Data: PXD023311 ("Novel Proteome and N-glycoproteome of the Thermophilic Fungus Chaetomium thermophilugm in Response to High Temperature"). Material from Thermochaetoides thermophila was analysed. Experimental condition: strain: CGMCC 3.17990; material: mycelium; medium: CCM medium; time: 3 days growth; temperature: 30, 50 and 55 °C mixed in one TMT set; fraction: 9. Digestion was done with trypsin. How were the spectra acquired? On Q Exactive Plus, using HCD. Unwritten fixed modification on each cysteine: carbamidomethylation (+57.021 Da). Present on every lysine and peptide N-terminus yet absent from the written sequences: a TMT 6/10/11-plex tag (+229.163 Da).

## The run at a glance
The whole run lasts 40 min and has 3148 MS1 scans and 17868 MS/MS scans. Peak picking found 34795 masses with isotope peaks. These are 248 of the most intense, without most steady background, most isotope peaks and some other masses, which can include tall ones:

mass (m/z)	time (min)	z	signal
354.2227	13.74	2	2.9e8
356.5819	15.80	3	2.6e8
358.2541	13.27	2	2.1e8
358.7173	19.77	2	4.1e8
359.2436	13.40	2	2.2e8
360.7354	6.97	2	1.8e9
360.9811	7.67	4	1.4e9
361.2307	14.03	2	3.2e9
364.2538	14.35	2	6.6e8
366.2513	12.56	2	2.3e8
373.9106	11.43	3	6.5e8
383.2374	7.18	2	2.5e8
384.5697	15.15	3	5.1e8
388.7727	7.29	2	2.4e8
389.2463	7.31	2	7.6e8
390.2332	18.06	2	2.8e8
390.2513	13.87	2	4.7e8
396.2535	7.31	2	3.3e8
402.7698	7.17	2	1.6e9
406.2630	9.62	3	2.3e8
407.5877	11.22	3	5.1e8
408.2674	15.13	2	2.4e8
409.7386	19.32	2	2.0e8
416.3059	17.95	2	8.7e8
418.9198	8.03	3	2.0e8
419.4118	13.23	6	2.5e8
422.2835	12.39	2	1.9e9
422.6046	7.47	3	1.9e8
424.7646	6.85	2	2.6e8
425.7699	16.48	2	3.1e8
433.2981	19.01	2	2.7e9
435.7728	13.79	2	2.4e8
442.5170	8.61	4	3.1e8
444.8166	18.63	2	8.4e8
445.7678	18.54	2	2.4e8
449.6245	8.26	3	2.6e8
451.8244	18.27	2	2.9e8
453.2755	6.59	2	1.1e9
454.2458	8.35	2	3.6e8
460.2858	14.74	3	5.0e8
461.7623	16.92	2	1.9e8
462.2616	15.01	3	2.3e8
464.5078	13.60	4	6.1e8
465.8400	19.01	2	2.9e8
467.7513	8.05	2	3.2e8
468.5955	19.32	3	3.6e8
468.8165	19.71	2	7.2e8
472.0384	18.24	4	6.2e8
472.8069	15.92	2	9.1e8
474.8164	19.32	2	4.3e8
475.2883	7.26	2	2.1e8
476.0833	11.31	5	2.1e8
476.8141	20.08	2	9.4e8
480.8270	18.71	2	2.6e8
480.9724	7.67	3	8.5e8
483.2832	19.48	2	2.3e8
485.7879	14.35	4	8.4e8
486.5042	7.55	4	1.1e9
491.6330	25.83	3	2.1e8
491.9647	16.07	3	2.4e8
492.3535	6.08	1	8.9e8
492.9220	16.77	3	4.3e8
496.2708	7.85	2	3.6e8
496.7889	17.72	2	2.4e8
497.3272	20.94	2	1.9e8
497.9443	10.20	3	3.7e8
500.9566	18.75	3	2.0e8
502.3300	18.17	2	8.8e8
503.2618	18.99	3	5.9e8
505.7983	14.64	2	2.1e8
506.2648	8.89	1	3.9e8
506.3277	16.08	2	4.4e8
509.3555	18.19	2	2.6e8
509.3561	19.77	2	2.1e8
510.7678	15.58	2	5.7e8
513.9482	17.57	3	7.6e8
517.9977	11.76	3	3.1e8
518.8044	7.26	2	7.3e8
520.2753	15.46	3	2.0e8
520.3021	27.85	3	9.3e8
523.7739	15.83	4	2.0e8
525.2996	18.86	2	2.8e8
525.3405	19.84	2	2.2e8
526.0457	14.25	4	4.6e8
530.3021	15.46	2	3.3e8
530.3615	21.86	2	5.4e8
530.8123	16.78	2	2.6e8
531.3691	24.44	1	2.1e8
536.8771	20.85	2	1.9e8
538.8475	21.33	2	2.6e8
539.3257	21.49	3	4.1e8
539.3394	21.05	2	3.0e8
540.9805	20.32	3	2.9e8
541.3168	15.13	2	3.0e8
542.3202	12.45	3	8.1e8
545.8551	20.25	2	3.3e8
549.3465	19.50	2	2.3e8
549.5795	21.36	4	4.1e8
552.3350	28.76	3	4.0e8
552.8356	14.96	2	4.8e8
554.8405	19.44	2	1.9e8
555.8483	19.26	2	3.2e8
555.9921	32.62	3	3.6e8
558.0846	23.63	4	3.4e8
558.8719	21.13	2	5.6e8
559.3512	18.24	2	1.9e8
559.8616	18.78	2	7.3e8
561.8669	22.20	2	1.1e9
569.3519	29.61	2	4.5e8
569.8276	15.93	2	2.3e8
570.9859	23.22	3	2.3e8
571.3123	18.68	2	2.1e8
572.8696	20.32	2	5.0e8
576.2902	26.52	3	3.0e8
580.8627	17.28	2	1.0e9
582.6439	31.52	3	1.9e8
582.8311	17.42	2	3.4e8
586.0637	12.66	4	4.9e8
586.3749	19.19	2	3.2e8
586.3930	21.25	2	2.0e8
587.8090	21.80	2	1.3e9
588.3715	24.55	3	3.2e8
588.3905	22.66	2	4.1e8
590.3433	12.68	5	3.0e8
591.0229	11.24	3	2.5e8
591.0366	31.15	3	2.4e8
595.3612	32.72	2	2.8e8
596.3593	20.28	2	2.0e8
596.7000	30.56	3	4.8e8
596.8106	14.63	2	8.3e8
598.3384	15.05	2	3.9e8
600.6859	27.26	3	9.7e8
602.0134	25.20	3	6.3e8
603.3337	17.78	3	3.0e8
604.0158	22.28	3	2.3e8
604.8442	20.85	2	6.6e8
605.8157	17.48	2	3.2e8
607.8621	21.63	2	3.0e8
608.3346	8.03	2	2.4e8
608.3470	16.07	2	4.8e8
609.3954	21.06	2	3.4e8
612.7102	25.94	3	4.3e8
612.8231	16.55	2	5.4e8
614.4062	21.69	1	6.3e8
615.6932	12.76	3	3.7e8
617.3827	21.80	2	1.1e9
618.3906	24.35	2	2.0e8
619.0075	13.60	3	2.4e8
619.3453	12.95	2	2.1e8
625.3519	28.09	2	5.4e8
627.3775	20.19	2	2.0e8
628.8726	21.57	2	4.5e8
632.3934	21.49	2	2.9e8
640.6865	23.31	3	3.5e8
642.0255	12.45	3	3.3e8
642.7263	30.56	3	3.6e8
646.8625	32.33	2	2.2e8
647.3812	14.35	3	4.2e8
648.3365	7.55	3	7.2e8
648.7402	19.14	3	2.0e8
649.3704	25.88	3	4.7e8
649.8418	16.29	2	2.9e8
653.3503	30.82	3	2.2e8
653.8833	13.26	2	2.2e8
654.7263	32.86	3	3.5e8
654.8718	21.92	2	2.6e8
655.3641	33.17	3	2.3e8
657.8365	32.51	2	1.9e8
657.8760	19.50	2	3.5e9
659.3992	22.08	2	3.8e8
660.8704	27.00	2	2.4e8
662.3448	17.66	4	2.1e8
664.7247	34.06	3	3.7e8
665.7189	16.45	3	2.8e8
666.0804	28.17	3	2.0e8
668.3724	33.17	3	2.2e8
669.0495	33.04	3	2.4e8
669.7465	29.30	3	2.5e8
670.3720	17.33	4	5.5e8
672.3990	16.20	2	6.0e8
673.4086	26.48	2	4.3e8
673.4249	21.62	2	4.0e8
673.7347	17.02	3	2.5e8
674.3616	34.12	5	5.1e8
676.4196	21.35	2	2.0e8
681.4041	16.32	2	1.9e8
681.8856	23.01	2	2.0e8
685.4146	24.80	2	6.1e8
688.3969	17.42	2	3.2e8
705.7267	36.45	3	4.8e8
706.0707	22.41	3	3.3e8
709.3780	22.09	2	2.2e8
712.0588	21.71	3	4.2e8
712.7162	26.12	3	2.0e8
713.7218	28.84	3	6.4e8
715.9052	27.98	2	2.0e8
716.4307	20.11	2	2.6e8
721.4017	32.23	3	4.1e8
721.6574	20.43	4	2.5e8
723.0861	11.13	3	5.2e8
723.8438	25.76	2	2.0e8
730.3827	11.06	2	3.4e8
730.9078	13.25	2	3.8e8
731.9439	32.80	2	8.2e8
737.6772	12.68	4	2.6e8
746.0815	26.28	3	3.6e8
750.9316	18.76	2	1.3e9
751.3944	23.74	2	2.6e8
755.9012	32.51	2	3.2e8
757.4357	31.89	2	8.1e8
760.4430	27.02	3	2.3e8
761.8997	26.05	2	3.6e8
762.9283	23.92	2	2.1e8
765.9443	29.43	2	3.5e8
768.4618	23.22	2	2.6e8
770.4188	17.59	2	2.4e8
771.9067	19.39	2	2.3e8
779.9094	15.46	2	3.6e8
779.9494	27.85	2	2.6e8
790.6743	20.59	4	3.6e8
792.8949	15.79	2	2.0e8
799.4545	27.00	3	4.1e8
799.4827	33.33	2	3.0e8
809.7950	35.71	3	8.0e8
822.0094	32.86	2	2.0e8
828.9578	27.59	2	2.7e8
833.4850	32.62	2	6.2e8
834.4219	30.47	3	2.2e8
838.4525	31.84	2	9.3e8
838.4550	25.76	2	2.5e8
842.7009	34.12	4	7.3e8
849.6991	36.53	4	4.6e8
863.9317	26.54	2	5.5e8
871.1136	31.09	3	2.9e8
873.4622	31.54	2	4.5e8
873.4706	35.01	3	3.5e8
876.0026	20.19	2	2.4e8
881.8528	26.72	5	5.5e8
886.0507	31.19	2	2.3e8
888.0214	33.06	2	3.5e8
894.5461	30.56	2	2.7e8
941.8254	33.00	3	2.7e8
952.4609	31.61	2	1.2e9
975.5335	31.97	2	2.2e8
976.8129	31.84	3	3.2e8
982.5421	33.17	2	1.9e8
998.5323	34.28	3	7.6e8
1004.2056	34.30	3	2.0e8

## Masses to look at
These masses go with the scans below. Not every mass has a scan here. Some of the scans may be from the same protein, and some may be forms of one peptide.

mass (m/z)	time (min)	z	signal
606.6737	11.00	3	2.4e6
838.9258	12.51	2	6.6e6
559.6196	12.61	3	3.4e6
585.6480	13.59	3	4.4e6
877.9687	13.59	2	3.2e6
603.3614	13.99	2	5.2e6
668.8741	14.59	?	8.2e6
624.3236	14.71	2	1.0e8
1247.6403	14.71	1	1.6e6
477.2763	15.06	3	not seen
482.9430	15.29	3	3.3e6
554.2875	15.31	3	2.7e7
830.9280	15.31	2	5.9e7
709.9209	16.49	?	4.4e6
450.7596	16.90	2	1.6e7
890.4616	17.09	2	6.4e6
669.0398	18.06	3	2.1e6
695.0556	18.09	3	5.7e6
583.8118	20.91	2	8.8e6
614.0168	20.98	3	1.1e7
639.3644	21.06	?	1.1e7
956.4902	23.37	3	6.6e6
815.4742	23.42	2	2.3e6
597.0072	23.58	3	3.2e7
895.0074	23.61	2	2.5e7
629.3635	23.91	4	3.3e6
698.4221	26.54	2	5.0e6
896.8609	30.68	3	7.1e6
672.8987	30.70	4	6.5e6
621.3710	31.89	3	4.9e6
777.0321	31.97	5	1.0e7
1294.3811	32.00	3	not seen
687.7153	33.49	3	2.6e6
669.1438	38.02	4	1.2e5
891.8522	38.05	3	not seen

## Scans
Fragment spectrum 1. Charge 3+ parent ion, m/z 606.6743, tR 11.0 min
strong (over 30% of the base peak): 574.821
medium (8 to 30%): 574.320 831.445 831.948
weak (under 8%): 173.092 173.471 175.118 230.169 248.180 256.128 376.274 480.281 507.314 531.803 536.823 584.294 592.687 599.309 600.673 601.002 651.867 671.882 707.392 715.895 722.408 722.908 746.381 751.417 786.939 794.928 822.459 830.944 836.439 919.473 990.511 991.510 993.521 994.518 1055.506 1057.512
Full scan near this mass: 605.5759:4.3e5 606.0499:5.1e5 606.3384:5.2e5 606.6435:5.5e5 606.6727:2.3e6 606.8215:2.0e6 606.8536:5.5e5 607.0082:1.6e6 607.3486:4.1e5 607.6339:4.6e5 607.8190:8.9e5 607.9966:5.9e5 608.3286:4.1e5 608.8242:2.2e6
Labelled peaks: y1 (175.118); intact tag (230.169); b4²⁺ (480.281); b5²⁺ (536.823); prec-H2O³⁺ (600.673); prec-NH3³⁺ (601.002); b7²⁺ (651.867); b8-NH3²⁺ (707.392); b8²⁺ (715.895); y7 (746.381); b9²⁺ (751.417); b10²⁺ (786.939); b11²⁺ (822.459)
ID: EKENITEQAAAR
Match confidence: good, 90%

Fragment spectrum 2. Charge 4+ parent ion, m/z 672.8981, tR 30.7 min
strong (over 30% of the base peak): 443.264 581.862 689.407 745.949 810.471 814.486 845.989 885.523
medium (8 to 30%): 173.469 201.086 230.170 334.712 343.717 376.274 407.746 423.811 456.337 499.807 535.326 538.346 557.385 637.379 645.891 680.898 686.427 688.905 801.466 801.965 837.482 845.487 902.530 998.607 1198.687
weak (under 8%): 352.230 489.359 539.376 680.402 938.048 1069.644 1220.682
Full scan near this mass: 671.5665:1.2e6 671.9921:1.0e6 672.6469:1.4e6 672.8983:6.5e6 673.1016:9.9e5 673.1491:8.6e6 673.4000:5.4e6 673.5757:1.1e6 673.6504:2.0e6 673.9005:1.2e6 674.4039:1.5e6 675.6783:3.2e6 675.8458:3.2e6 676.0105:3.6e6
Labelled peaks: int. AE (201.086); intact tag (230.170); y1 (376.274); y3²⁺ (423.811); b2 (456.337); y2 (489.359); y5²⁺ (538.346); b3-H2O (539.376); b3 (557.385); y6²⁺ (581.862); y7-NH3²⁺ (637.379); y7²⁺ (645.891); y8-H2O²⁺ (680.402); y8-NH3²⁺ (680.898); b4 (686.427); y8²⁺ (689.407); y9²⁺ (745.949); y10-H2O²⁺ (801.466); y10-NH3²⁺ (801.965); y10²⁺ (810.471); b5 (814.486); y11-NH3²⁺ (837.482); y11²⁺ (845.989); b6 (885.523); y12²⁺ (902.530); y13²⁺ (938.048); b7 (998.607); b8 (1069.644); b9 (1198.687)
ID: LLTEQAIAELSQSNDKLK
Match confidence: firm, 99%

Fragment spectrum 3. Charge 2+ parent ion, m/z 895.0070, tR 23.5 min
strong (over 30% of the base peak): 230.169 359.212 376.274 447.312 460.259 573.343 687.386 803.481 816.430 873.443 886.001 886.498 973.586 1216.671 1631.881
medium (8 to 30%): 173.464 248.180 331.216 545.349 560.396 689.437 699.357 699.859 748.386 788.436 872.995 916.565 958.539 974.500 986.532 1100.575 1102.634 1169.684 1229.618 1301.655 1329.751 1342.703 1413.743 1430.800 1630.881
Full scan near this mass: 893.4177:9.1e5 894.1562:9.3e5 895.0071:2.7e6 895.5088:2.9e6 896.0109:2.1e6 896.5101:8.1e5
Labelled peaks: intact tag (230.169); a1 (331.216); b1 (359.212); y1 (376.274); y2 (447.312); b2 (460.259); a3 (545.349); y3 (560.396); b3 (573.343); b4 (687.386); y4 (689.437); a5 (788.436); y5 (803.481); b5 (816.430); b6 (873.443); prec-H2O²⁺ (886.001); prec-NH3²⁺ (886.498); y6 (916.565); a7 (958.539); y7 (973.586); b7 (986.532); b8 (1100.575); y8 (1102.634); y9 (1216.671); b9 (1229.618); y10 (1329.751); b10 (1342.703); b11 (1413.743); y11 (1430.800)
ID: ETINEGINELAK
Match confidence: firm, 99%

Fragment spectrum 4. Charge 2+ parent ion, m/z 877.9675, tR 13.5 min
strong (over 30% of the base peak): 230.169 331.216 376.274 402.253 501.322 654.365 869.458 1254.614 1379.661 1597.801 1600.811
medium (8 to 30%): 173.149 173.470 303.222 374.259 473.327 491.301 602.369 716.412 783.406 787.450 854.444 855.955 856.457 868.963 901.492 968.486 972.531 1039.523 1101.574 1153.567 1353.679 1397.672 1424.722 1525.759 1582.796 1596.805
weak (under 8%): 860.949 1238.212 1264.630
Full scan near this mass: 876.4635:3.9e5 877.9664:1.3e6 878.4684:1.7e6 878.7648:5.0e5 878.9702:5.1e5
Labelled peaks: intact tag (230.169); a1 (303.222); b1 (331.216); a2 (374.259); y1 (376.274); b2 (402.253); a3 (473.327); y2 (491.301); b3 (501.322); b4 (602.369); y3 (654.365); b5 (716.412); y4 (783.406); b6 (787.450); y5 (854.444); prec-H2O²⁺ (868.963); prec-NH3²⁺ (869.458); b7 (901.492); y6 (968.486); b8 (972.531); y7 (1039.523); b9 (1101.574); y8 (1153.567); y9 (1254.614); b10 (1264.630); y10 (1353.679); b11 (1379.661); y11 (1424.722)
ID: TAVTNANAEYDK
Match confidence: firm, 99%

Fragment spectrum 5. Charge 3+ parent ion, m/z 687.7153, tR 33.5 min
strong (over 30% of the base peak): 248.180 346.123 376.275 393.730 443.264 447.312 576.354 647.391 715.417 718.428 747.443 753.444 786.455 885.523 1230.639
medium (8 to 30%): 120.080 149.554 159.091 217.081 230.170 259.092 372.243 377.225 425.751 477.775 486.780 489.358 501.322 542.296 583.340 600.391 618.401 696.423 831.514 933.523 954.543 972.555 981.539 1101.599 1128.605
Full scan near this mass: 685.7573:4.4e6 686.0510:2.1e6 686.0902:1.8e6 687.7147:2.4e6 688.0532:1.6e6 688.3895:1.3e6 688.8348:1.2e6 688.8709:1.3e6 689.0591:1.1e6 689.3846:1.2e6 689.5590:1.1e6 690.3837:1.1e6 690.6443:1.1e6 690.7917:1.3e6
Labelled peaks: int. SE (217.081); intact tag (230.170); int. EE (259.092); int. SEE (346.123); y1 (376.275); y2 (447.312); b3 (501.322); y3 (576.354); b4 (600.391); y4 (647.391); b5 (715.417); y5 (718.428); b6 (786.455); y6 (831.514); b7 (885.523); b8-H2O (954.543); b8 (972.555); b9 (1101.599); b10 (1230.639)
ID: SALVDAVSEEIAAEAK
Match confidence: good, 90%

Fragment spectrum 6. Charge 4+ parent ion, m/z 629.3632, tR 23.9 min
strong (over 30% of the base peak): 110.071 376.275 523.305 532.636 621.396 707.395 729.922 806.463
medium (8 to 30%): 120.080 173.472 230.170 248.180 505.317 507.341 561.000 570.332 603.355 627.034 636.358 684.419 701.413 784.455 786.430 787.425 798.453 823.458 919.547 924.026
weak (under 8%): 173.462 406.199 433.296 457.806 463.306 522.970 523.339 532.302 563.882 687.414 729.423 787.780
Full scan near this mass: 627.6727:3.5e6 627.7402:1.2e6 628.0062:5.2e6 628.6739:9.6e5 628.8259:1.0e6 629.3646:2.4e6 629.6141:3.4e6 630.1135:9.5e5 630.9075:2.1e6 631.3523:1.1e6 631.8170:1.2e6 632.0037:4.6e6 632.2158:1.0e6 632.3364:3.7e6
Labelled peaks: immonium H (110.071); intact tag (230.170); y1 (376.275); b4²⁺ (457.806); y2 (505.317); b5²⁺ (507.341); b10³⁺ (532.636); b6²⁺ (563.882); b11³⁺ (570.332); b12³⁺ (603.355); b7²⁺ (621.396); b13³⁺ (627.034); y3 (636.358); b8²⁺ (701.413); y4 (707.395); b9²⁺ (729.922); b10²⁺ (798.453); y5 (806.463); y6 (919.547)
ID: VKEVVLDCGHLVAMEK
Match confidence: firm, 99%

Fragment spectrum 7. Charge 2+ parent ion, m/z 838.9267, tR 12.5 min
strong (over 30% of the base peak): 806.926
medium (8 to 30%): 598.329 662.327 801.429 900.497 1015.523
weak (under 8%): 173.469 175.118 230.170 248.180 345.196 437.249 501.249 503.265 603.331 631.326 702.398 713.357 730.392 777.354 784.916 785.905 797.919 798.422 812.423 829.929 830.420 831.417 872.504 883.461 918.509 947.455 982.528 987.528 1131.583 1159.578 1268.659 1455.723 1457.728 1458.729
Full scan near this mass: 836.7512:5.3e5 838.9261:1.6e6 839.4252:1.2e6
Labelled peaks: y1 (175.118); intact tag (230.170); b1 (345.196); y4-NH3 (501.249); b3 (503.265); y6-CH4SO (598.329); a4 (603.331); b4 (631.326); y6 (662.327); a5 (702.398); y7-CH4SO (713.357); b5 (730.392); y7 (777.354); b6 (801.429); prec-CH4SO²⁺ (806.926); y8-CH4SO (812.423); prec-NH3²⁺ (830.420); a7 (872.504); y9-CH4SO (883.461); b7 (900.497); y9 (947.455); y10-CH4SO (982.528); a8 (987.528); b8 (1015.523); a10 (1131.583); b10 (1159.578); y13-CH4SO (1268.659)
ID: DGTQVAVN(deam)GSPM(ox)VR
Match confidence: firm, 99%

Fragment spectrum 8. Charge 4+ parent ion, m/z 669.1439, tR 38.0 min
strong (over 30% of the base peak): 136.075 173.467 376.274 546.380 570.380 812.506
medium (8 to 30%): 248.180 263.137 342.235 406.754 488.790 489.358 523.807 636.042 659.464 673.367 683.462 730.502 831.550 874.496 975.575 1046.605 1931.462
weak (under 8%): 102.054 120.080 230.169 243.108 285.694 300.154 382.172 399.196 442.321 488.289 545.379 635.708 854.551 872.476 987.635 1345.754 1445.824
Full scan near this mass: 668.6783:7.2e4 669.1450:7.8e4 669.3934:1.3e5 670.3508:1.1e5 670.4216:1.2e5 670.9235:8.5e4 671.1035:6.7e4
Labelled peaks: immonium E (102.054); immonium Y (136.075); intact tag (230.169); int. NQ (243.108); int. ALN(deam) (300.154); y1 (376.274); int. VNQG (399.196); b2 (442.321); y2 (489.358); y3 (546.380); b3 (570.380); y4 (659.464); b4 (683.462); y5 (730.502); b5 (812.506); y6 (831.550); b6 (975.575); y8 (987.635); b7 (1046.605); b10 (1345.754)
ID: LVQIEYALN(deam)AVNQGVTALGIK
Match confidence: good, 90%
Other possibilities: LVQIEYALNAVN(deam)QGVTALGIK, speculative, 5%
The fragments leave the site open.

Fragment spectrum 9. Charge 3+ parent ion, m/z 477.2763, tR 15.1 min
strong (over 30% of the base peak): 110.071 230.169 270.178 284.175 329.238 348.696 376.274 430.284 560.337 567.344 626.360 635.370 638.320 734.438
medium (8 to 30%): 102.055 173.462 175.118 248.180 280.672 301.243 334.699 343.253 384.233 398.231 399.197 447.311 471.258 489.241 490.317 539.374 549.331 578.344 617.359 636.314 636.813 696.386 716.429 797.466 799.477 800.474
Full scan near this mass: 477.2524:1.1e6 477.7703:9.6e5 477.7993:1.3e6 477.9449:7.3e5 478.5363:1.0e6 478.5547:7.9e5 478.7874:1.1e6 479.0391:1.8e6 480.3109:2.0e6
Labelled peaks: no ion series assigned
ID: unknown

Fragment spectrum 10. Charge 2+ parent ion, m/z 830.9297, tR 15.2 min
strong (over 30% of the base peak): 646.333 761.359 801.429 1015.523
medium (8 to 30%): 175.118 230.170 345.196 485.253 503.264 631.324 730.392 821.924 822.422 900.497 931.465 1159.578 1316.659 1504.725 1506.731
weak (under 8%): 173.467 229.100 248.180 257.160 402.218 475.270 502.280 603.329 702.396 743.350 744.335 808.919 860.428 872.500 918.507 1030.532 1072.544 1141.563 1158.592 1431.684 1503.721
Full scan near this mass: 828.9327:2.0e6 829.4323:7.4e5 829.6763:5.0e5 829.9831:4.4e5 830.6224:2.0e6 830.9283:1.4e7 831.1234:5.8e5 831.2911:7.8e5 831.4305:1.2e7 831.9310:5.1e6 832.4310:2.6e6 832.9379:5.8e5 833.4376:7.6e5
Compared with scan 7, this peptide measures about 15.99 Da lighter. The peaks in common include that scan's b3, b4, b5, b6, b7, b8, b10 and y1. Shifted by that mass: scan 7's y6 to 646.333, y7 to 761.359, y9 to 931.465.
Labelled peaks: y1 (175.118); int. PM (229.100); intact tag (230.170); y2-NH3 (257.160); b1 (345.196); b2 (402.218); a3 (475.270); b3-H2O (485.253); y4 (502.280); b3 (503.264); a4 (603.329); b4 (631.324); y6 (646.333); a5 (702.396); b5 (730.392); y7-H2O (743.350); y7-NH3 (744.335); y7 (761.359); b6 (801.429); prec-H2O²⁺ (821.924); prec-NH3²⁺ (822.422); y8 (860.428); a7 (872.500); b7 (900.497); y9 (931.465); b8 (1015.523); y10 (1030.532); b9 (1072.544); b10-H2O (1141.563); y11 (1158.592); b10 (1159.578); y13 (1316.659)
ID: DGTQVAVN(deam)GSPMVR
Match confidence: firm, 99%

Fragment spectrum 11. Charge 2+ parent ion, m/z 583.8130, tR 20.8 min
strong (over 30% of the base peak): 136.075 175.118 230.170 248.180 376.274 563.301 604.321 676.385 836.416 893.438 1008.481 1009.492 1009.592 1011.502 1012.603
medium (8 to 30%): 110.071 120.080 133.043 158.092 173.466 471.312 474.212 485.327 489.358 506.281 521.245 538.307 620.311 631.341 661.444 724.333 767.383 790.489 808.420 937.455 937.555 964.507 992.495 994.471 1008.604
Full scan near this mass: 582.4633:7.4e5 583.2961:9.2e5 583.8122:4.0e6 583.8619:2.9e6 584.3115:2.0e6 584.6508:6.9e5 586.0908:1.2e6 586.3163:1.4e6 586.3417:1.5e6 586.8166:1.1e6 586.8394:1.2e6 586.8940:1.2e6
Labelled peaks: immonium F (120.080); immonium C(cam) (133.043); y1-NH3 (158.092); y1 (175.118); intact tag (230.170); y4-NH3 (474.212); b3 (563.301); y5 (604.321); b4 (676.385); a5 (808.420); b5 (836.416); b6 (893.438)
ID: GFEICGVR
Match confidence: firm, 99%

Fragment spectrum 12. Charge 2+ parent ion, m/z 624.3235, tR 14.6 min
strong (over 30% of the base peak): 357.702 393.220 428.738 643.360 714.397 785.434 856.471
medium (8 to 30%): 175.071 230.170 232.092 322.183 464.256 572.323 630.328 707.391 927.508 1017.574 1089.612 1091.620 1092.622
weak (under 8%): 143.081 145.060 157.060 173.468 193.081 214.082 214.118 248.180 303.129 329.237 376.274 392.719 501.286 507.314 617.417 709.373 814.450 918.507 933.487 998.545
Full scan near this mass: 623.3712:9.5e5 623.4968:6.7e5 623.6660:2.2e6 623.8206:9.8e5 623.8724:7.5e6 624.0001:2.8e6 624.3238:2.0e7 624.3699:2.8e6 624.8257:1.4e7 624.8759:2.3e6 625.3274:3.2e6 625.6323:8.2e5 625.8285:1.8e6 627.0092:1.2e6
Labelled peaks: int. AA (143.081); int. GS (145.060); y2-H2O (175.071); y2 (193.081); int. AAA (214.118); intact tag (230.170); y3-H2O (232.092); y4-H2O (303.129); b3 (501.286); b4 (572.323); b5 (643.360); b6 (714.397); b7 (785.434); b8 (856.471); b9 (927.508); b10 (998.545)
ID: AEAAAAAAAAGSS
Match confidence: firm, 99%

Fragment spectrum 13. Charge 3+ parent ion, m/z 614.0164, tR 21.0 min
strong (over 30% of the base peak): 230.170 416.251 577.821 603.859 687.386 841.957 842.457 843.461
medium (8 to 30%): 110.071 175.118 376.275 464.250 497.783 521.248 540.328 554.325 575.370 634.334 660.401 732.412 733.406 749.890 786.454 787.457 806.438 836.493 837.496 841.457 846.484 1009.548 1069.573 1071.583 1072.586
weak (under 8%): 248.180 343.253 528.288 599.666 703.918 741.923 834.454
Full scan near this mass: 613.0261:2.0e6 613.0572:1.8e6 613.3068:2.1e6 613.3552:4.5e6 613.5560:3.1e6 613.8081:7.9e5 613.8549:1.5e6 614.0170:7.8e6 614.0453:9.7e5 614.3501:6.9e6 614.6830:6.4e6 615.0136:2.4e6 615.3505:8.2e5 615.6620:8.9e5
Labelled peaks: y1 (175.118); intact tag (230.170); b3²⁺ (416.251); b4²⁺ (497.783); y4 (521.248); b5²⁺ (554.325); b6²⁺ (603.859); y5 (634.334); b7²⁺ (660.401); b8²⁺ (703.918); y10-H2O²⁺ (732.412); y6 (733.406); y7 (846.484); y8 (1009.548)
ID: EKDYIVLSCVR
Match confidence: firm, 99%

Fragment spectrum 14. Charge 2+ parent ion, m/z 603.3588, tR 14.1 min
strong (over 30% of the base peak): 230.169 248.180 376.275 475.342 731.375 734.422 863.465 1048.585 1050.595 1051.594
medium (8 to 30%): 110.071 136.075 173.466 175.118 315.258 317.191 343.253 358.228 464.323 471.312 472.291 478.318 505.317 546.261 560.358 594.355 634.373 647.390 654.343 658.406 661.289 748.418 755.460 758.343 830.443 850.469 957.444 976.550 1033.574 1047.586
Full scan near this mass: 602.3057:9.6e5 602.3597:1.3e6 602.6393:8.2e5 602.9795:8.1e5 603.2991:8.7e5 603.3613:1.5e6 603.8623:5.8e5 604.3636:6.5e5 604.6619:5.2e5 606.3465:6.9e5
Labelled peaks: intact tag (230.169); a1 (315.258); b1 (343.253); y1 (376.275); b2 (472.291); y2 (475.342); prec-H2O²⁺ (594.355); y4 (647.390); b5 (731.375); y5 (734.422); b6 (830.443); y6 (863.465)
ID: IESGDVK
Match confidence: firm, 99%

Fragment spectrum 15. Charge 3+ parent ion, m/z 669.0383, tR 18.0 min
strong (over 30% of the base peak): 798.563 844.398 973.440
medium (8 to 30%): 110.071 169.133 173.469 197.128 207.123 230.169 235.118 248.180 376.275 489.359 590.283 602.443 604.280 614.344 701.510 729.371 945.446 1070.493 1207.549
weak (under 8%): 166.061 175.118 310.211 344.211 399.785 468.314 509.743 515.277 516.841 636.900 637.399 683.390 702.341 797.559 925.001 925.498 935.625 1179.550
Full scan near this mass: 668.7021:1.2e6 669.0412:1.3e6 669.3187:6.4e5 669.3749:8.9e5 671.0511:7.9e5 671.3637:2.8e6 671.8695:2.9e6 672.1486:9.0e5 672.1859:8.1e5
Labelled peaks: immonium H (110.071); int. PV-CO (169.133); int. PV (197.128); int. PH-CO (207.123); intact tag (230.169); int. PH (235.118); int. PVL (310.211); b1 (344.211); y1 (376.275); y5²⁺ (399.785); y6²⁺ (468.314); y2 (489.359); b3 (515.277); y7²⁺ (516.841); y3 (602.443); b9²⁺ (604.280); b4 (614.344); y4 (701.510); b11²⁺ (702.341); b5 (729.371); y5 (798.563); b6 (844.398); y6 (935.625); a7 (945.446); b7 (973.440); b8 (1070.493); a9 (1179.550); b9 (1207.549)
ID: NNGVDDEPHPVLLK
Match confidence: firm, 99%

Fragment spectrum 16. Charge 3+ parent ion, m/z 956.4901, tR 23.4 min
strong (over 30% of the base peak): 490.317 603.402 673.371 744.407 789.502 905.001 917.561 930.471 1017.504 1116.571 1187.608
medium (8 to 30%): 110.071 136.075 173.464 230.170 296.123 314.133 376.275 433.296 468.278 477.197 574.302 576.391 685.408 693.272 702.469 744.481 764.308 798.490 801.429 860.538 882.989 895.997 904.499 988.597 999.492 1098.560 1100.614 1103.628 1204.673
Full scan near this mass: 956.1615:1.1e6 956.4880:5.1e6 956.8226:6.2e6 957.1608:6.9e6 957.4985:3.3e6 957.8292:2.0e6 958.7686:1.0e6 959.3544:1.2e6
Labelled peaks: immonium Y (136.075); intact tag (230.170); int. PSE-H2O (296.123); int. PSE (314.133); y1 (376.275); y2 (433.296); int. PSEY (477.197); y3 (490.317); b4 (574.302); y4 (603.402); b5 (673.371); int. PSEYTD (693.272); y5 (702.469); b6 (744.407); y6 (789.502); b7 (801.429); y7 (860.538); y8 (917.561); b8 (930.471); y9 (988.597); b9-H2O (999.492); b9 (1017.504); b10-H2O (1098.560); y10 (1103.628); b10 (1116.571); b11 (1187.608); y11 (1204.673)
ID: GAESVAGESVAPSEYTDAGASVIGGK
Match confidence: firm, 99%

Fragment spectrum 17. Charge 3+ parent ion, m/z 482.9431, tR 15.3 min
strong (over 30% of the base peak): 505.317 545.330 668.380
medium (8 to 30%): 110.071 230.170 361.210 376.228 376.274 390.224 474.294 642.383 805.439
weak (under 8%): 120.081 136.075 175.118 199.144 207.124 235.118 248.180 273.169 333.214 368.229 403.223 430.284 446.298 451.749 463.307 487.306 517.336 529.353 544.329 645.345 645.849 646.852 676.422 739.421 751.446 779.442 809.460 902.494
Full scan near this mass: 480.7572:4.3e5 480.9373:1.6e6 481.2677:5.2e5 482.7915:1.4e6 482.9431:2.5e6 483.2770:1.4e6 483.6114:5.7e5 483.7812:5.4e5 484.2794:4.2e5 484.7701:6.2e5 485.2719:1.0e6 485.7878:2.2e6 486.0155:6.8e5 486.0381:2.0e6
Labelled peaks: immonium H (110.071); immonium Y (136.075); int. PH-CO (207.124); intact tag (230.170); int. PH (235.118); a1 (333.214); b1 (361.210); y1 (376.274); b5²⁺ (390.224); y4²⁺ (403.223); a2 (446.298); y5²⁺ (451.749); b2 (474.294); y2-H2O (487.306); y2 (505.317); a3 (517.336); b3 (545.330); b4 (642.383); y3 (668.380); a5 (751.446); b5 (779.442); y4 (805.439); y5 (902.494)
ID: MIAPHYEK
Match confidence: firm, 99%

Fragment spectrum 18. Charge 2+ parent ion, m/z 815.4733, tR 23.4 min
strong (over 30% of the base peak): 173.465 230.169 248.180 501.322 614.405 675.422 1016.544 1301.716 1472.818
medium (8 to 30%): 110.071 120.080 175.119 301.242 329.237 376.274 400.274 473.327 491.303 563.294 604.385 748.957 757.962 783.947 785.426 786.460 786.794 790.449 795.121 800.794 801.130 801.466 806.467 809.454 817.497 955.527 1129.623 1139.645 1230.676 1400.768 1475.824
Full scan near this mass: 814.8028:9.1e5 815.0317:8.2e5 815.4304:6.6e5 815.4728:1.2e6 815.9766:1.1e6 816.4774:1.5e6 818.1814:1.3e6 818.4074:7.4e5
Labelled peaks: intact tag (230.169); a1 (301.242); b1 (329.237); b2 (400.274); a3 (473.327); y2 (491.303); b3 (501.322); y3 (604.385); b4 (614.405); y4 (675.422); b10²⁺ (748.957); y5 (790.449); prec-H2O²⁺ (806.467); b7 (955.527); y7 (1016.544); y8 (1129.623); b9 (1139.645); y9 (1230.676); y10 (1301.716)
ID: VATLPEDALKN(deam)
Match confidence: firm, 99%

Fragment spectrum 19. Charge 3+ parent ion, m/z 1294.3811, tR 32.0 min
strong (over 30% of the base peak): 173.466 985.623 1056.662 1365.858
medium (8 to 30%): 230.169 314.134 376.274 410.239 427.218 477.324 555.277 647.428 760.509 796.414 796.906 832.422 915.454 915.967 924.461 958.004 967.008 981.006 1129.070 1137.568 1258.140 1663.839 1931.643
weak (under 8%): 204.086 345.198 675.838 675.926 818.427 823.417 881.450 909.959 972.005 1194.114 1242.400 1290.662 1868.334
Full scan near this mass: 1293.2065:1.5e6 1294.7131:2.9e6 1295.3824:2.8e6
Labelled peaks: intact tag (230.169); int. PSE (314.134); y1 (376.274); int. APQL (410.239); int. IPSE (427.218); y2 (477.324); int. PSELQ (555.277); y4 (647.428); y5 (760.509); b14²⁺ (796.906); b15-H2O²⁺ (823.417); b15²⁺ (832.422); b17-H2O²⁺ (915.454); b17²⁺ (924.461); b18-H2O²⁺ (972.005); b18²⁺ (981.006); y7 (985.623); y8 (1056.662); b21-NH3²⁺ (1129.070); b21²⁺ (1137.568); b22²⁺ (1194.114); b23²⁺ (1258.140); y11 (1365.858); b15 (1663.839)
ID: SRPQAPFGGGFSSSAPSIPSELQPLVAPQLAVTK at M+1
Match confidence: good, 90%

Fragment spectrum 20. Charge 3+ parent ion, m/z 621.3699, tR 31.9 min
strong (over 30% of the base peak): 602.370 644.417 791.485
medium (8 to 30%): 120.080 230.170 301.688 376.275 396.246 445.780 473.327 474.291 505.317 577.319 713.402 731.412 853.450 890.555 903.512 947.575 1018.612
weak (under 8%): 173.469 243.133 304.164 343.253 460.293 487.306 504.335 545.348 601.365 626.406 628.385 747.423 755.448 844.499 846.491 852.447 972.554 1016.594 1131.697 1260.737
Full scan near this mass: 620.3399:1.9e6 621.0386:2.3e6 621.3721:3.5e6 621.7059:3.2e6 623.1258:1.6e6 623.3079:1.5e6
Labelled peaks: immonium F (120.080); intact tag (230.170); int. LE (243.133); y3²⁺ (301.688); int. FVG (304.164); b1 (343.253); y1 (376.275); y2-H2O (487.306); y2 (505.317); b3 (545.348); y3 (602.370); b4-H2O (626.406); b4 (644.417); y4-H2O (713.402); y4 (731.412); b5 (791.485); y5 (844.499); b6 (890.555); b7 (947.575); y7 (972.554); b8 (1018.612); b9 (1131.697); b10 (1260.737)
ID: ITTVFVGALEPEK
Match confidence: firm, 99%

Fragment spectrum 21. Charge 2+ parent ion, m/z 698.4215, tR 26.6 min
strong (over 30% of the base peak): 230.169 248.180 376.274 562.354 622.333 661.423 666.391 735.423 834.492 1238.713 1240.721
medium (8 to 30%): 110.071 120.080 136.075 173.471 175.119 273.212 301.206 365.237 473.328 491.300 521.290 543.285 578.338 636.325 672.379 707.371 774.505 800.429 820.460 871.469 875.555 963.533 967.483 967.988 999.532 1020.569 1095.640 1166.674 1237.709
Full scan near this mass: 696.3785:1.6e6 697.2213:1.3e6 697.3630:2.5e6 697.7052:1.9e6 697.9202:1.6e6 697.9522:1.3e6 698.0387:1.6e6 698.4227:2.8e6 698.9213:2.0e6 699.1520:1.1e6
Labelled peaks: immonium Y (136.075); intact tag (230.169); a1 (273.212); b1 (301.206); y1 (376.274); b3 (521.290); y2 (562.354); b4 (622.333); y3 (661.423); b5 (735.423); y4 (774.505); b6 (834.492); y5 (875.555); b7 (1020.569); y7 (1095.640)
ID: AGYTIVWK
Match confidence: firm, 99%

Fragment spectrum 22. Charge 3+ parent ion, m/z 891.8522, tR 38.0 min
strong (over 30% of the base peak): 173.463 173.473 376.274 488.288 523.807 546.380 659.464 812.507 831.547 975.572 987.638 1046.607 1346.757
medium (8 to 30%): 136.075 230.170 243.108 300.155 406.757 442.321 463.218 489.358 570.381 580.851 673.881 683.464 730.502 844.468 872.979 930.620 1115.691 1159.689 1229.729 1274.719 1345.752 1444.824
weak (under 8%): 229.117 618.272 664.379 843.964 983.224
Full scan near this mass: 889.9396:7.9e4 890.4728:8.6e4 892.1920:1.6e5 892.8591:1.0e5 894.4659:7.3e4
Same neutral mass as scan 8, in a different charge state and at about the same time. Recurring here: scan 8's b10, y1, y2, y3, y4, y5, y6 and y8.
Labelled peaks: immonium Y (136.075); int. LN(deam) (229.117); intact tag (230.170); int. NQ (243.108); int. ALN(deam) (300.155); y1 (376.274); b2 (442.321); int. YALN(deam) (463.218); y2 (489.358); y3 (546.380); b3 (570.381); y4 (659.464); b4 (683.464); y5 (730.502); b5 (812.507); y6 (831.547); y7 (930.620); b6 (975.572); y8 (987.638); b7 (1046.607); y9 (1115.691); b8 (1159.689); y10 (1229.729); b9 (1274.719); b10 (1345.752); b10 13C (1346.757); b11 (1444.824)
ID: LVQIEYALN(deam)AVNQGVTALGIK
Match confidence: firm, 99%

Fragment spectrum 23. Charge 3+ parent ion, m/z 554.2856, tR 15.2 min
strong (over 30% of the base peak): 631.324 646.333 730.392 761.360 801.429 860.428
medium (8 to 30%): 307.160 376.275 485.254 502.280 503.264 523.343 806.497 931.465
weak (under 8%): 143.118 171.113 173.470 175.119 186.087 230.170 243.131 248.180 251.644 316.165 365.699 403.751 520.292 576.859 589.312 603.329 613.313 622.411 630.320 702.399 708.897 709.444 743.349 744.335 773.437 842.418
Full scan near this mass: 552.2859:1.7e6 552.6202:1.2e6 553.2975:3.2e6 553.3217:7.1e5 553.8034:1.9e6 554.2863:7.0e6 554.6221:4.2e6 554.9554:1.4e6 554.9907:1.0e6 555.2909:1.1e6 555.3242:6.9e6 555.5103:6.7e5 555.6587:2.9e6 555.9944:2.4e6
Same neutral mass as scan 10, at another charge and at about the same time. The peaks in common include scan 10's b5, b6, y1, y4, y6, y7, y8 and y9.
Labelled peaks: int. VA-CO (143.118); int. VA (171.113); y1 (175.119); intact tag (230.170); y4-NH3²⁺ (243.131); y4²⁺ (251.644); b3-H2O (485.254); y4 (502.280); b3 (503.264); y5 (589.312); a4 (603.329); b4-H2O (613.313); y12²⁺ (630.320); b4 (631.324); y6 (646.333); a5 (702.399); b5 (730.392); y7-H2O (743.349); y7-NH3 (744.335); y7 (761.360); a6 (773.437); b6 (801.429); y8-H2O (842.418); y8 (860.428); y9 (931.465)
ID: DGTQVAVN(deam)GSPMVR
Match confidence: firm, 99%

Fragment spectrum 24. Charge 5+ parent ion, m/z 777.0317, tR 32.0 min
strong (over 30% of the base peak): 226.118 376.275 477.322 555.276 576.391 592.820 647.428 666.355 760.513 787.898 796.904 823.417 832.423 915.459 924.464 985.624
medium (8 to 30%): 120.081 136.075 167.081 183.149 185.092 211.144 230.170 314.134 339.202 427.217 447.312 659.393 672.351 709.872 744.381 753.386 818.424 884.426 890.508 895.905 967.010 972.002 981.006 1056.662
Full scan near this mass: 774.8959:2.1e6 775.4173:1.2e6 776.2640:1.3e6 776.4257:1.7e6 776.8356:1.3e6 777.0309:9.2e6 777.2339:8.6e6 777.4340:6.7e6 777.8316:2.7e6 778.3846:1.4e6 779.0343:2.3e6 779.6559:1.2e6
Labelled peaks: immonium F (120.081); int. PS-H2O (167.081); int. IP-CO (183.149); int. PS (185.092); int. IP (211.144); int. PQ (226.118); intact tag (230.170); int. PSE (314.134); int. LQP (339.202); y1 (376.275); int. IPSE (427.217); y2 (477.322); int. PSELQ (555.276); y3 (576.391); b10²⁺ (592.820); y4 (647.428); b11²⁺ (666.355); b12²⁺ (709.872); b13-H2O²⁺ (744.381); b13²⁺ (753.386); y5 (760.513); b14-H2O²⁺ (787.898); b14²⁺ (796.904); b15-H2O²⁺ (823.417); b15²⁺ (832.423); b17-H2O²⁺ (915.459); b17²⁺ (924.464); b18-H2O²⁺ (972.002); b18²⁺ (981.006); y7 (985.624); y8 (1056.662)
ID: SRPQAPFGGGFSSSAPSIPSELQPLVAPQLAVTK at M+1
Match confidence: good, 90%

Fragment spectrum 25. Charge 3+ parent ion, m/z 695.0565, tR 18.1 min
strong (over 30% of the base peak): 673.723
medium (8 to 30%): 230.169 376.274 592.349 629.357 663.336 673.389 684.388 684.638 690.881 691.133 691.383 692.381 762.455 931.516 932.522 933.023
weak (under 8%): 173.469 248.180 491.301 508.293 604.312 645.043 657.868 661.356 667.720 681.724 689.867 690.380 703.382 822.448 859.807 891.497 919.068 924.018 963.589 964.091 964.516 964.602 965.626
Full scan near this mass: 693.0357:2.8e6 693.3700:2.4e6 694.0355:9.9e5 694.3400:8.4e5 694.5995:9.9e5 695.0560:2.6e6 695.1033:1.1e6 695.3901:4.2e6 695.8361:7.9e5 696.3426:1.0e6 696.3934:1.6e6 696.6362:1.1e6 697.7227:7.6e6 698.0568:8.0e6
Labelled peaks: intact tag (230.169); y1 (376.274); y2 (491.301); y3 (592.349); b7²⁺ (661.356); prec-CH4SO³⁺ (673.723); b8²⁺ (689.867); y5 (762.455); y6 (891.497)
ID: EKM(ox)ESLEGLTDK
Match confidence: good, 90%

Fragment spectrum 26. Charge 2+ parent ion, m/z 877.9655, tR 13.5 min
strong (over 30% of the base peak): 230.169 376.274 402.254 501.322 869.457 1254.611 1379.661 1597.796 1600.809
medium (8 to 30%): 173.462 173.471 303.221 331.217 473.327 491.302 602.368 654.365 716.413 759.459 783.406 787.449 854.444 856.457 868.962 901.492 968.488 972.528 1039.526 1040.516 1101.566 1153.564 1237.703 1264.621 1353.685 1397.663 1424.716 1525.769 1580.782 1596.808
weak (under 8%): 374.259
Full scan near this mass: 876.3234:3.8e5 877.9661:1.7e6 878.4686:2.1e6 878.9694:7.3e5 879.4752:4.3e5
The same precursor as scan 4 and at about the same time. Recurring here: scan 4's y4, y5, y6, y7, y8, y9, y10 and y11.
Labelled peaks: intact tag (230.169); a1 (303.221); b1 (331.217); a2 (374.259); y1 (376.274); b2 (402.254); a3 (473.327); y2 (491.302); b3 (501.322); b4 (602.368); y3 (654.365); b5 (716.413); y4 (783.406); b6 (787.449); y5 (854.444); prec-H2O²⁺ (868.962); prec-NH3²⁺ (869.457); b7 (901.492); y6 (968.488); b8 (972.528); y7 (1039.526); b9 (1101.566); y8 (1153.564); y9 (1254.611); y10 (1353.685); b11 (1379.661); y11 (1424.716)
ID: TAVTNANAEYDK
Match confidence: firm, 99%

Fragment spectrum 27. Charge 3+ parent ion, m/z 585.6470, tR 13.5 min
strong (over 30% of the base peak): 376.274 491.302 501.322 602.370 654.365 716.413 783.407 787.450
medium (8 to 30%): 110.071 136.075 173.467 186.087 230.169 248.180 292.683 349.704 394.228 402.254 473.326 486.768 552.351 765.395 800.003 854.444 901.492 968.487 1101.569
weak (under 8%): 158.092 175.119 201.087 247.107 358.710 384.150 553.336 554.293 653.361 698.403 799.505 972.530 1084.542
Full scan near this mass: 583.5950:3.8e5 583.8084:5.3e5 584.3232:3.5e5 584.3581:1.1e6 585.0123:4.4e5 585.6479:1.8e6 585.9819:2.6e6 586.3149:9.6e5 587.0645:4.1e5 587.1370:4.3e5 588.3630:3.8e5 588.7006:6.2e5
Same neutral mass as scan 4, at another charge and at about the same time. Recurring here: scan 4's b8, b9, y1, y2, y3, y4, y5 and y6.
Labelled peaks: immonium Y (136.075); int. NA-CO (158.092); int. NA (186.087); int. AE (201.087); intact tag (230.169); y1 (376.274); b2 (402.254); a3 (473.326); y2 (491.302); b3 (501.322); b4 (602.370); y3 (654.365); b5-H2O (698.403); b5 (716.413); y4-H2O (765.395); y4 (783.407); b6 (787.450); y5 (854.444); b7 (901.492); y6 (968.487); b8 (972.530); b9-NH3 (1084.542); b9 (1101.569)
ID: TAVTNANAEYDK
Match confidence: firm, 99%

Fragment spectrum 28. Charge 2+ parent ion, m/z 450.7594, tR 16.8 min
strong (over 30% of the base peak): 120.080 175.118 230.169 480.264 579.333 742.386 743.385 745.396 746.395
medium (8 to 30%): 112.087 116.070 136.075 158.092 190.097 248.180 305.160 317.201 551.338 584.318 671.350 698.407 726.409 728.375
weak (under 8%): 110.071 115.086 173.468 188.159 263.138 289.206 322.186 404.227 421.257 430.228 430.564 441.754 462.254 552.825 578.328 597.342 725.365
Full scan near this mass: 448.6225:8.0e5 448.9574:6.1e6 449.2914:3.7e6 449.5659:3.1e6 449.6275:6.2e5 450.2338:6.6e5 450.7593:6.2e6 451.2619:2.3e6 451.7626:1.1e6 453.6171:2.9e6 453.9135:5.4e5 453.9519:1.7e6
Labelled peaks: no ion series assigned
ID: no reliable match

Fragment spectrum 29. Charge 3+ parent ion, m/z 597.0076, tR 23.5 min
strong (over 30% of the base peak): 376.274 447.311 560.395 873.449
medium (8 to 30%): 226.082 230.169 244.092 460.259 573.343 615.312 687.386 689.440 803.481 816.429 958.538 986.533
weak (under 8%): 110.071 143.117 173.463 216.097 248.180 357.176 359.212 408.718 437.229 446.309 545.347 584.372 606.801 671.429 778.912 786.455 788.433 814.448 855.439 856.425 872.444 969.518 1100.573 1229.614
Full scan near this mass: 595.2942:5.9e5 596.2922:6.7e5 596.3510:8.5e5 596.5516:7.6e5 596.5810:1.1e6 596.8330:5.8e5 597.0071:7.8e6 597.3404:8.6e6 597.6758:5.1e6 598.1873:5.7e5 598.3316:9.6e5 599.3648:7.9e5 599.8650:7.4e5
The same neutral mass as scan 3, at another charge and at about the same time. The peaks in common include that scan's b7, b8, b9, y1, y2, y3, y4 and y5.
Labelled peaks: int. NE-CO (216.097); int. NE-H2O (226.082); intact tag (230.169); int. NE (244.092); int. INE (357.176); b1 (359.212); y1 (376.274); y2 (447.311); b2 (460.259); a3 (545.347); y3 (560.395); b3 (573.343); y4-H2O (671.429); b4 (687.386); y4 (689.440); y5-NH3 (786.455); a5 (788.433); y5 (803.481); b5 (816.429); b6-H2O (855.439); b6-NH3 (856.425); b6 (873.449); a7 (958.538); b7 (986.533); b8 (1100.573); b9 (1229.614)
ID: ETINEGINELAK
Match confidence: firm, 99%

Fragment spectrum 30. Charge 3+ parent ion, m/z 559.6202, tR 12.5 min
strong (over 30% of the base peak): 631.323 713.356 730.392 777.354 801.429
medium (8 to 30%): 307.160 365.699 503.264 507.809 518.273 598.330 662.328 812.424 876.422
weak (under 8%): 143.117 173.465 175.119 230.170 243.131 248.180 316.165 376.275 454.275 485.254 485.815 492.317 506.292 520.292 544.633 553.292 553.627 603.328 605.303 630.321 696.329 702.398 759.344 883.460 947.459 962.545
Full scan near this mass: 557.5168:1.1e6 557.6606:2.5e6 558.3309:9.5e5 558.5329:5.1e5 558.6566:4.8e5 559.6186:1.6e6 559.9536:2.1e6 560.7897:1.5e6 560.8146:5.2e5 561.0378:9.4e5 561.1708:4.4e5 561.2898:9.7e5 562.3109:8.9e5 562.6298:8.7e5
The same neutral mass as scan 7, at another charge and at about the same time. Shared peaks include scan 7's b3, b4, b5, b6, y1, y6, y7 and y9.
Labelled peaks: y1 (175.119); intact tag (230.170); y4-CH4SO (454.275); b3-H2O (485.254); b3 (503.264); y4 (518.273); y6-CH4SO (598.330); a4 (603.328); y5 (605.303); b4 (631.323); y6 (662.328); a5 (702.398); y7-CH4SO (713.356); b5 (730.392); y7-H2O (759.344); y7 (777.354); b6 (801.429); y8-CH4SO (812.424); y8 (876.422); y9-CH4SO (883.460); y9 (947.459)
ID: DGTQVAVN(deam)GSPM(ox)VR
Match confidence: firm, 99%

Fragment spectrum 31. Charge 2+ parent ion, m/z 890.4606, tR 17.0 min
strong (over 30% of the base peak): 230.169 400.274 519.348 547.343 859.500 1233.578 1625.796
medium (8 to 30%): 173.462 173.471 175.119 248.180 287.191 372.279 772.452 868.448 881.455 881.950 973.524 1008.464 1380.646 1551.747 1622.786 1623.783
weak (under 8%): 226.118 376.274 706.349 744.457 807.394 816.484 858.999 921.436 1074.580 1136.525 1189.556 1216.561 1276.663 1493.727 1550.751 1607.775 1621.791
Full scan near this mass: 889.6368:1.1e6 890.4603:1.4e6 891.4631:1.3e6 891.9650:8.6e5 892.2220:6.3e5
Labelled peaks: y1 (175.119); int. PQ (226.118); intact tag (230.169); b1 (287.191); a2 (372.279); b2 (400.274); a3 (519.348); b3 (547.343); y6 (706.349); a5 (744.457); b5 (772.452); y7 (807.394); prec-H2O²⁺ (881.455); prec-NH3²⁺ (881.950); y8 (921.436); b7 (973.524); y9 (1008.464); b8 (1074.580); y10 (1136.525); y11-NH3 (1216.561); y11 (1233.578); y12 (1380.646); y13 (1493.727)
ID: GLFPQSNTSNQTTR
Match confidence: firm, 99%

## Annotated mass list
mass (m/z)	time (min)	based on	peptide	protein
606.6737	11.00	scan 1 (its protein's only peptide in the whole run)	EKENITEQAAAR	Uncharacterized protein (G0SBP0) (rests on one peptide)
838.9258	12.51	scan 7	DGTQVAVN(deam)GSPM(ox)VR	Thioredoxin domain-containing protein (G0SFT6)
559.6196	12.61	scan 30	DGTQVAVN(deam)GSPM(ox)VR	Thioredoxin domain-containing protein (G0SFT6)
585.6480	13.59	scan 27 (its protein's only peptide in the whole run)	TAVTNANAEYDK	CID domain-containing protein (G0SGW4) (rests on one peptide)
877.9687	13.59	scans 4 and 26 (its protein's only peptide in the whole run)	TAVTNANAEYDK	CID domain-containing protein (G0SGW4) (rests on one peptide)
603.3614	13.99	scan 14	IESGDVK	Eliminates the production of nonsense-containing-like protein (G0SE91)
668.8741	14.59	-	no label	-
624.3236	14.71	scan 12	AEAAAAAAAAGSS	Thioredoxin domain-containing protein (G0SFT6)
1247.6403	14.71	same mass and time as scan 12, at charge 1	AEAAAAAAAAGSS	Thioredoxin domain-containing protein (G0SFT6)
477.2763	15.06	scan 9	no label	-
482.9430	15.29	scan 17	MIAPHYEK	Thioredoxin domain-containing protein (G0SFT6)
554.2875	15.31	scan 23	DGTQVAVN(deam)GSPMVR	Thioredoxin domain-containing protein (G0SFT6)
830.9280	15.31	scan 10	DGTQVAVN(deam)GSPMVR	Thioredoxin domain-containing protein (G0SFT6)
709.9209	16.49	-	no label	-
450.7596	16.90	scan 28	no label	-
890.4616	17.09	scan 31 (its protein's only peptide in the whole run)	GLFPQSNTSNQTTR	Uncharacterized protein (G0SDL5) (rests on one peptide)
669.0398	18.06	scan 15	NNGVDDEPHPVLLK	Eliminates the production of nonsense-containing-like protein (G0SE91)
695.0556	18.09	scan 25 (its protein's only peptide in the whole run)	EKM(ox)ESLEGLTDK	NADH dehydrogenase-like protein (G0S1P3) (rests on one peptide)
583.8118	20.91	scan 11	GFEICGVR	DUF4484 domain-containing protein (G0SHJ1)
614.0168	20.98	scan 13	EKDYIVLSCVR	Eliminates the production of nonsense-containing-like protein (G0SE91)
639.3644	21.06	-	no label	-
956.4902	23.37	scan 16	GAESVAGESVAPSEYTDAGASVIGGK	Eliminates the production of nonsense-containing-like protein (G0SE91)
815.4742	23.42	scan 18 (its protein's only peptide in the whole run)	VATLPEDALKN(deam)	Saccharopine dehydrogenase [NAD(+), L-lysine-forming] (G0SF14) (rests on one peptide)
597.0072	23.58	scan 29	ETINEGINELAK	Centromere-binding protein 1-like protein (G0S678)
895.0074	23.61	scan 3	ETINEGINELAK	Centromere-binding protein 1-like protein (G0S678)
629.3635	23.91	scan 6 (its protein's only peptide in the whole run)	VKEVVLDCGHLVAMEK	AB hydrolase-1 domain-containing protein (G0RXU9) (rests on one peptide)
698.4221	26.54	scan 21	AGYTIVWK	DUF4484 domain-containing protein (G0SHJ1)
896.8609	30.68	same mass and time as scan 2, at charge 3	LLTEQAIAELSQSNDKLK	Centromere-binding protein 1-like protein (G0S678)
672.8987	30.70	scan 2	LLTEQAIAELSQSNDKLK	Centromere-binding protein 1-like protein (G0S678)
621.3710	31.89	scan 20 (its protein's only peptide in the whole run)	ITTVFVGALEPEK	Deaminase-like protein (G0SAG3) (rests on one peptide)
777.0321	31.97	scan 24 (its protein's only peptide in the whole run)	SRPQAPFGGGFSSSAPSIPSELQPLVAPQLAVTK at M+1	CID domain-containing protein (G0SGW4) (rests on one peptide)
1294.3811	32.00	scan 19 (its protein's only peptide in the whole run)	SRPQAPFGGGFSSSAPSIPSELQPLVAPQLAVTK at M+1	CID domain-containing protein (G0SGW4) (rests on one peptide)
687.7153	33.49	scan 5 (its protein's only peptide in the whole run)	SALVDAVSEEIAAEAK	Uncharacterized protein (G0S242) (rests on one peptide)
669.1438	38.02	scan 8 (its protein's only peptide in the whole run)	LVQIEYALN(deam)AVNQGVTALGIK (site uncertain)	Proteasome subunit alpha type (G0S1K1) (rests on one peptide)
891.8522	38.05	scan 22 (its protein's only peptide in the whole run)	LVQIEYALN(deam)AVNQGVTALGIK	Proteasome subunit alpha type (G0S1K1) (rests on one peptide)

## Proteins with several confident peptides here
- Scans 2, 3 and 29: 2 peptides of Centromere-binding protein 1-like protein (CTHT_0025780, G0S678, Chaetomium thermophilum). These scans cover residues 242-253 and 292-309 of its 392 residues.
- Scans 4, 19, 24, 26 and 27: 2 peptides of CID domain-containing protein (CTHT_0067800, G0SGW4, Chaetomium thermophilum). These scans cover residues 135-168 and 175-186 of its 425 residues.
- Scans 7, 10, 12, 17, 23 and 30: 3 peptides of Thioredoxin domain-containing protein (CTHT_0072080, G0SFT6, Chaetomium thermophilum). These scans cover residues 38-45, 86-99 and 121-133 of its 133 residues.
- Scans 11 and 21: 2 peptides of DUF4484 domain-containing protein (CTHT_0070200, G0SHJ1, Chaetomium thermophilum). These scans cover residues 42-49 and 642-649 of its 651 residues.
- Scans 13, 14, 15 and 16: 4 peptides of Eliminates the production of nonsense-containing-like protein (CTHT_0062910, G0SE91, Chaetomium thermophilum). These scans cover residues 264-277, 332-338, 819-829 and 1002-1027 of its 1098 residues.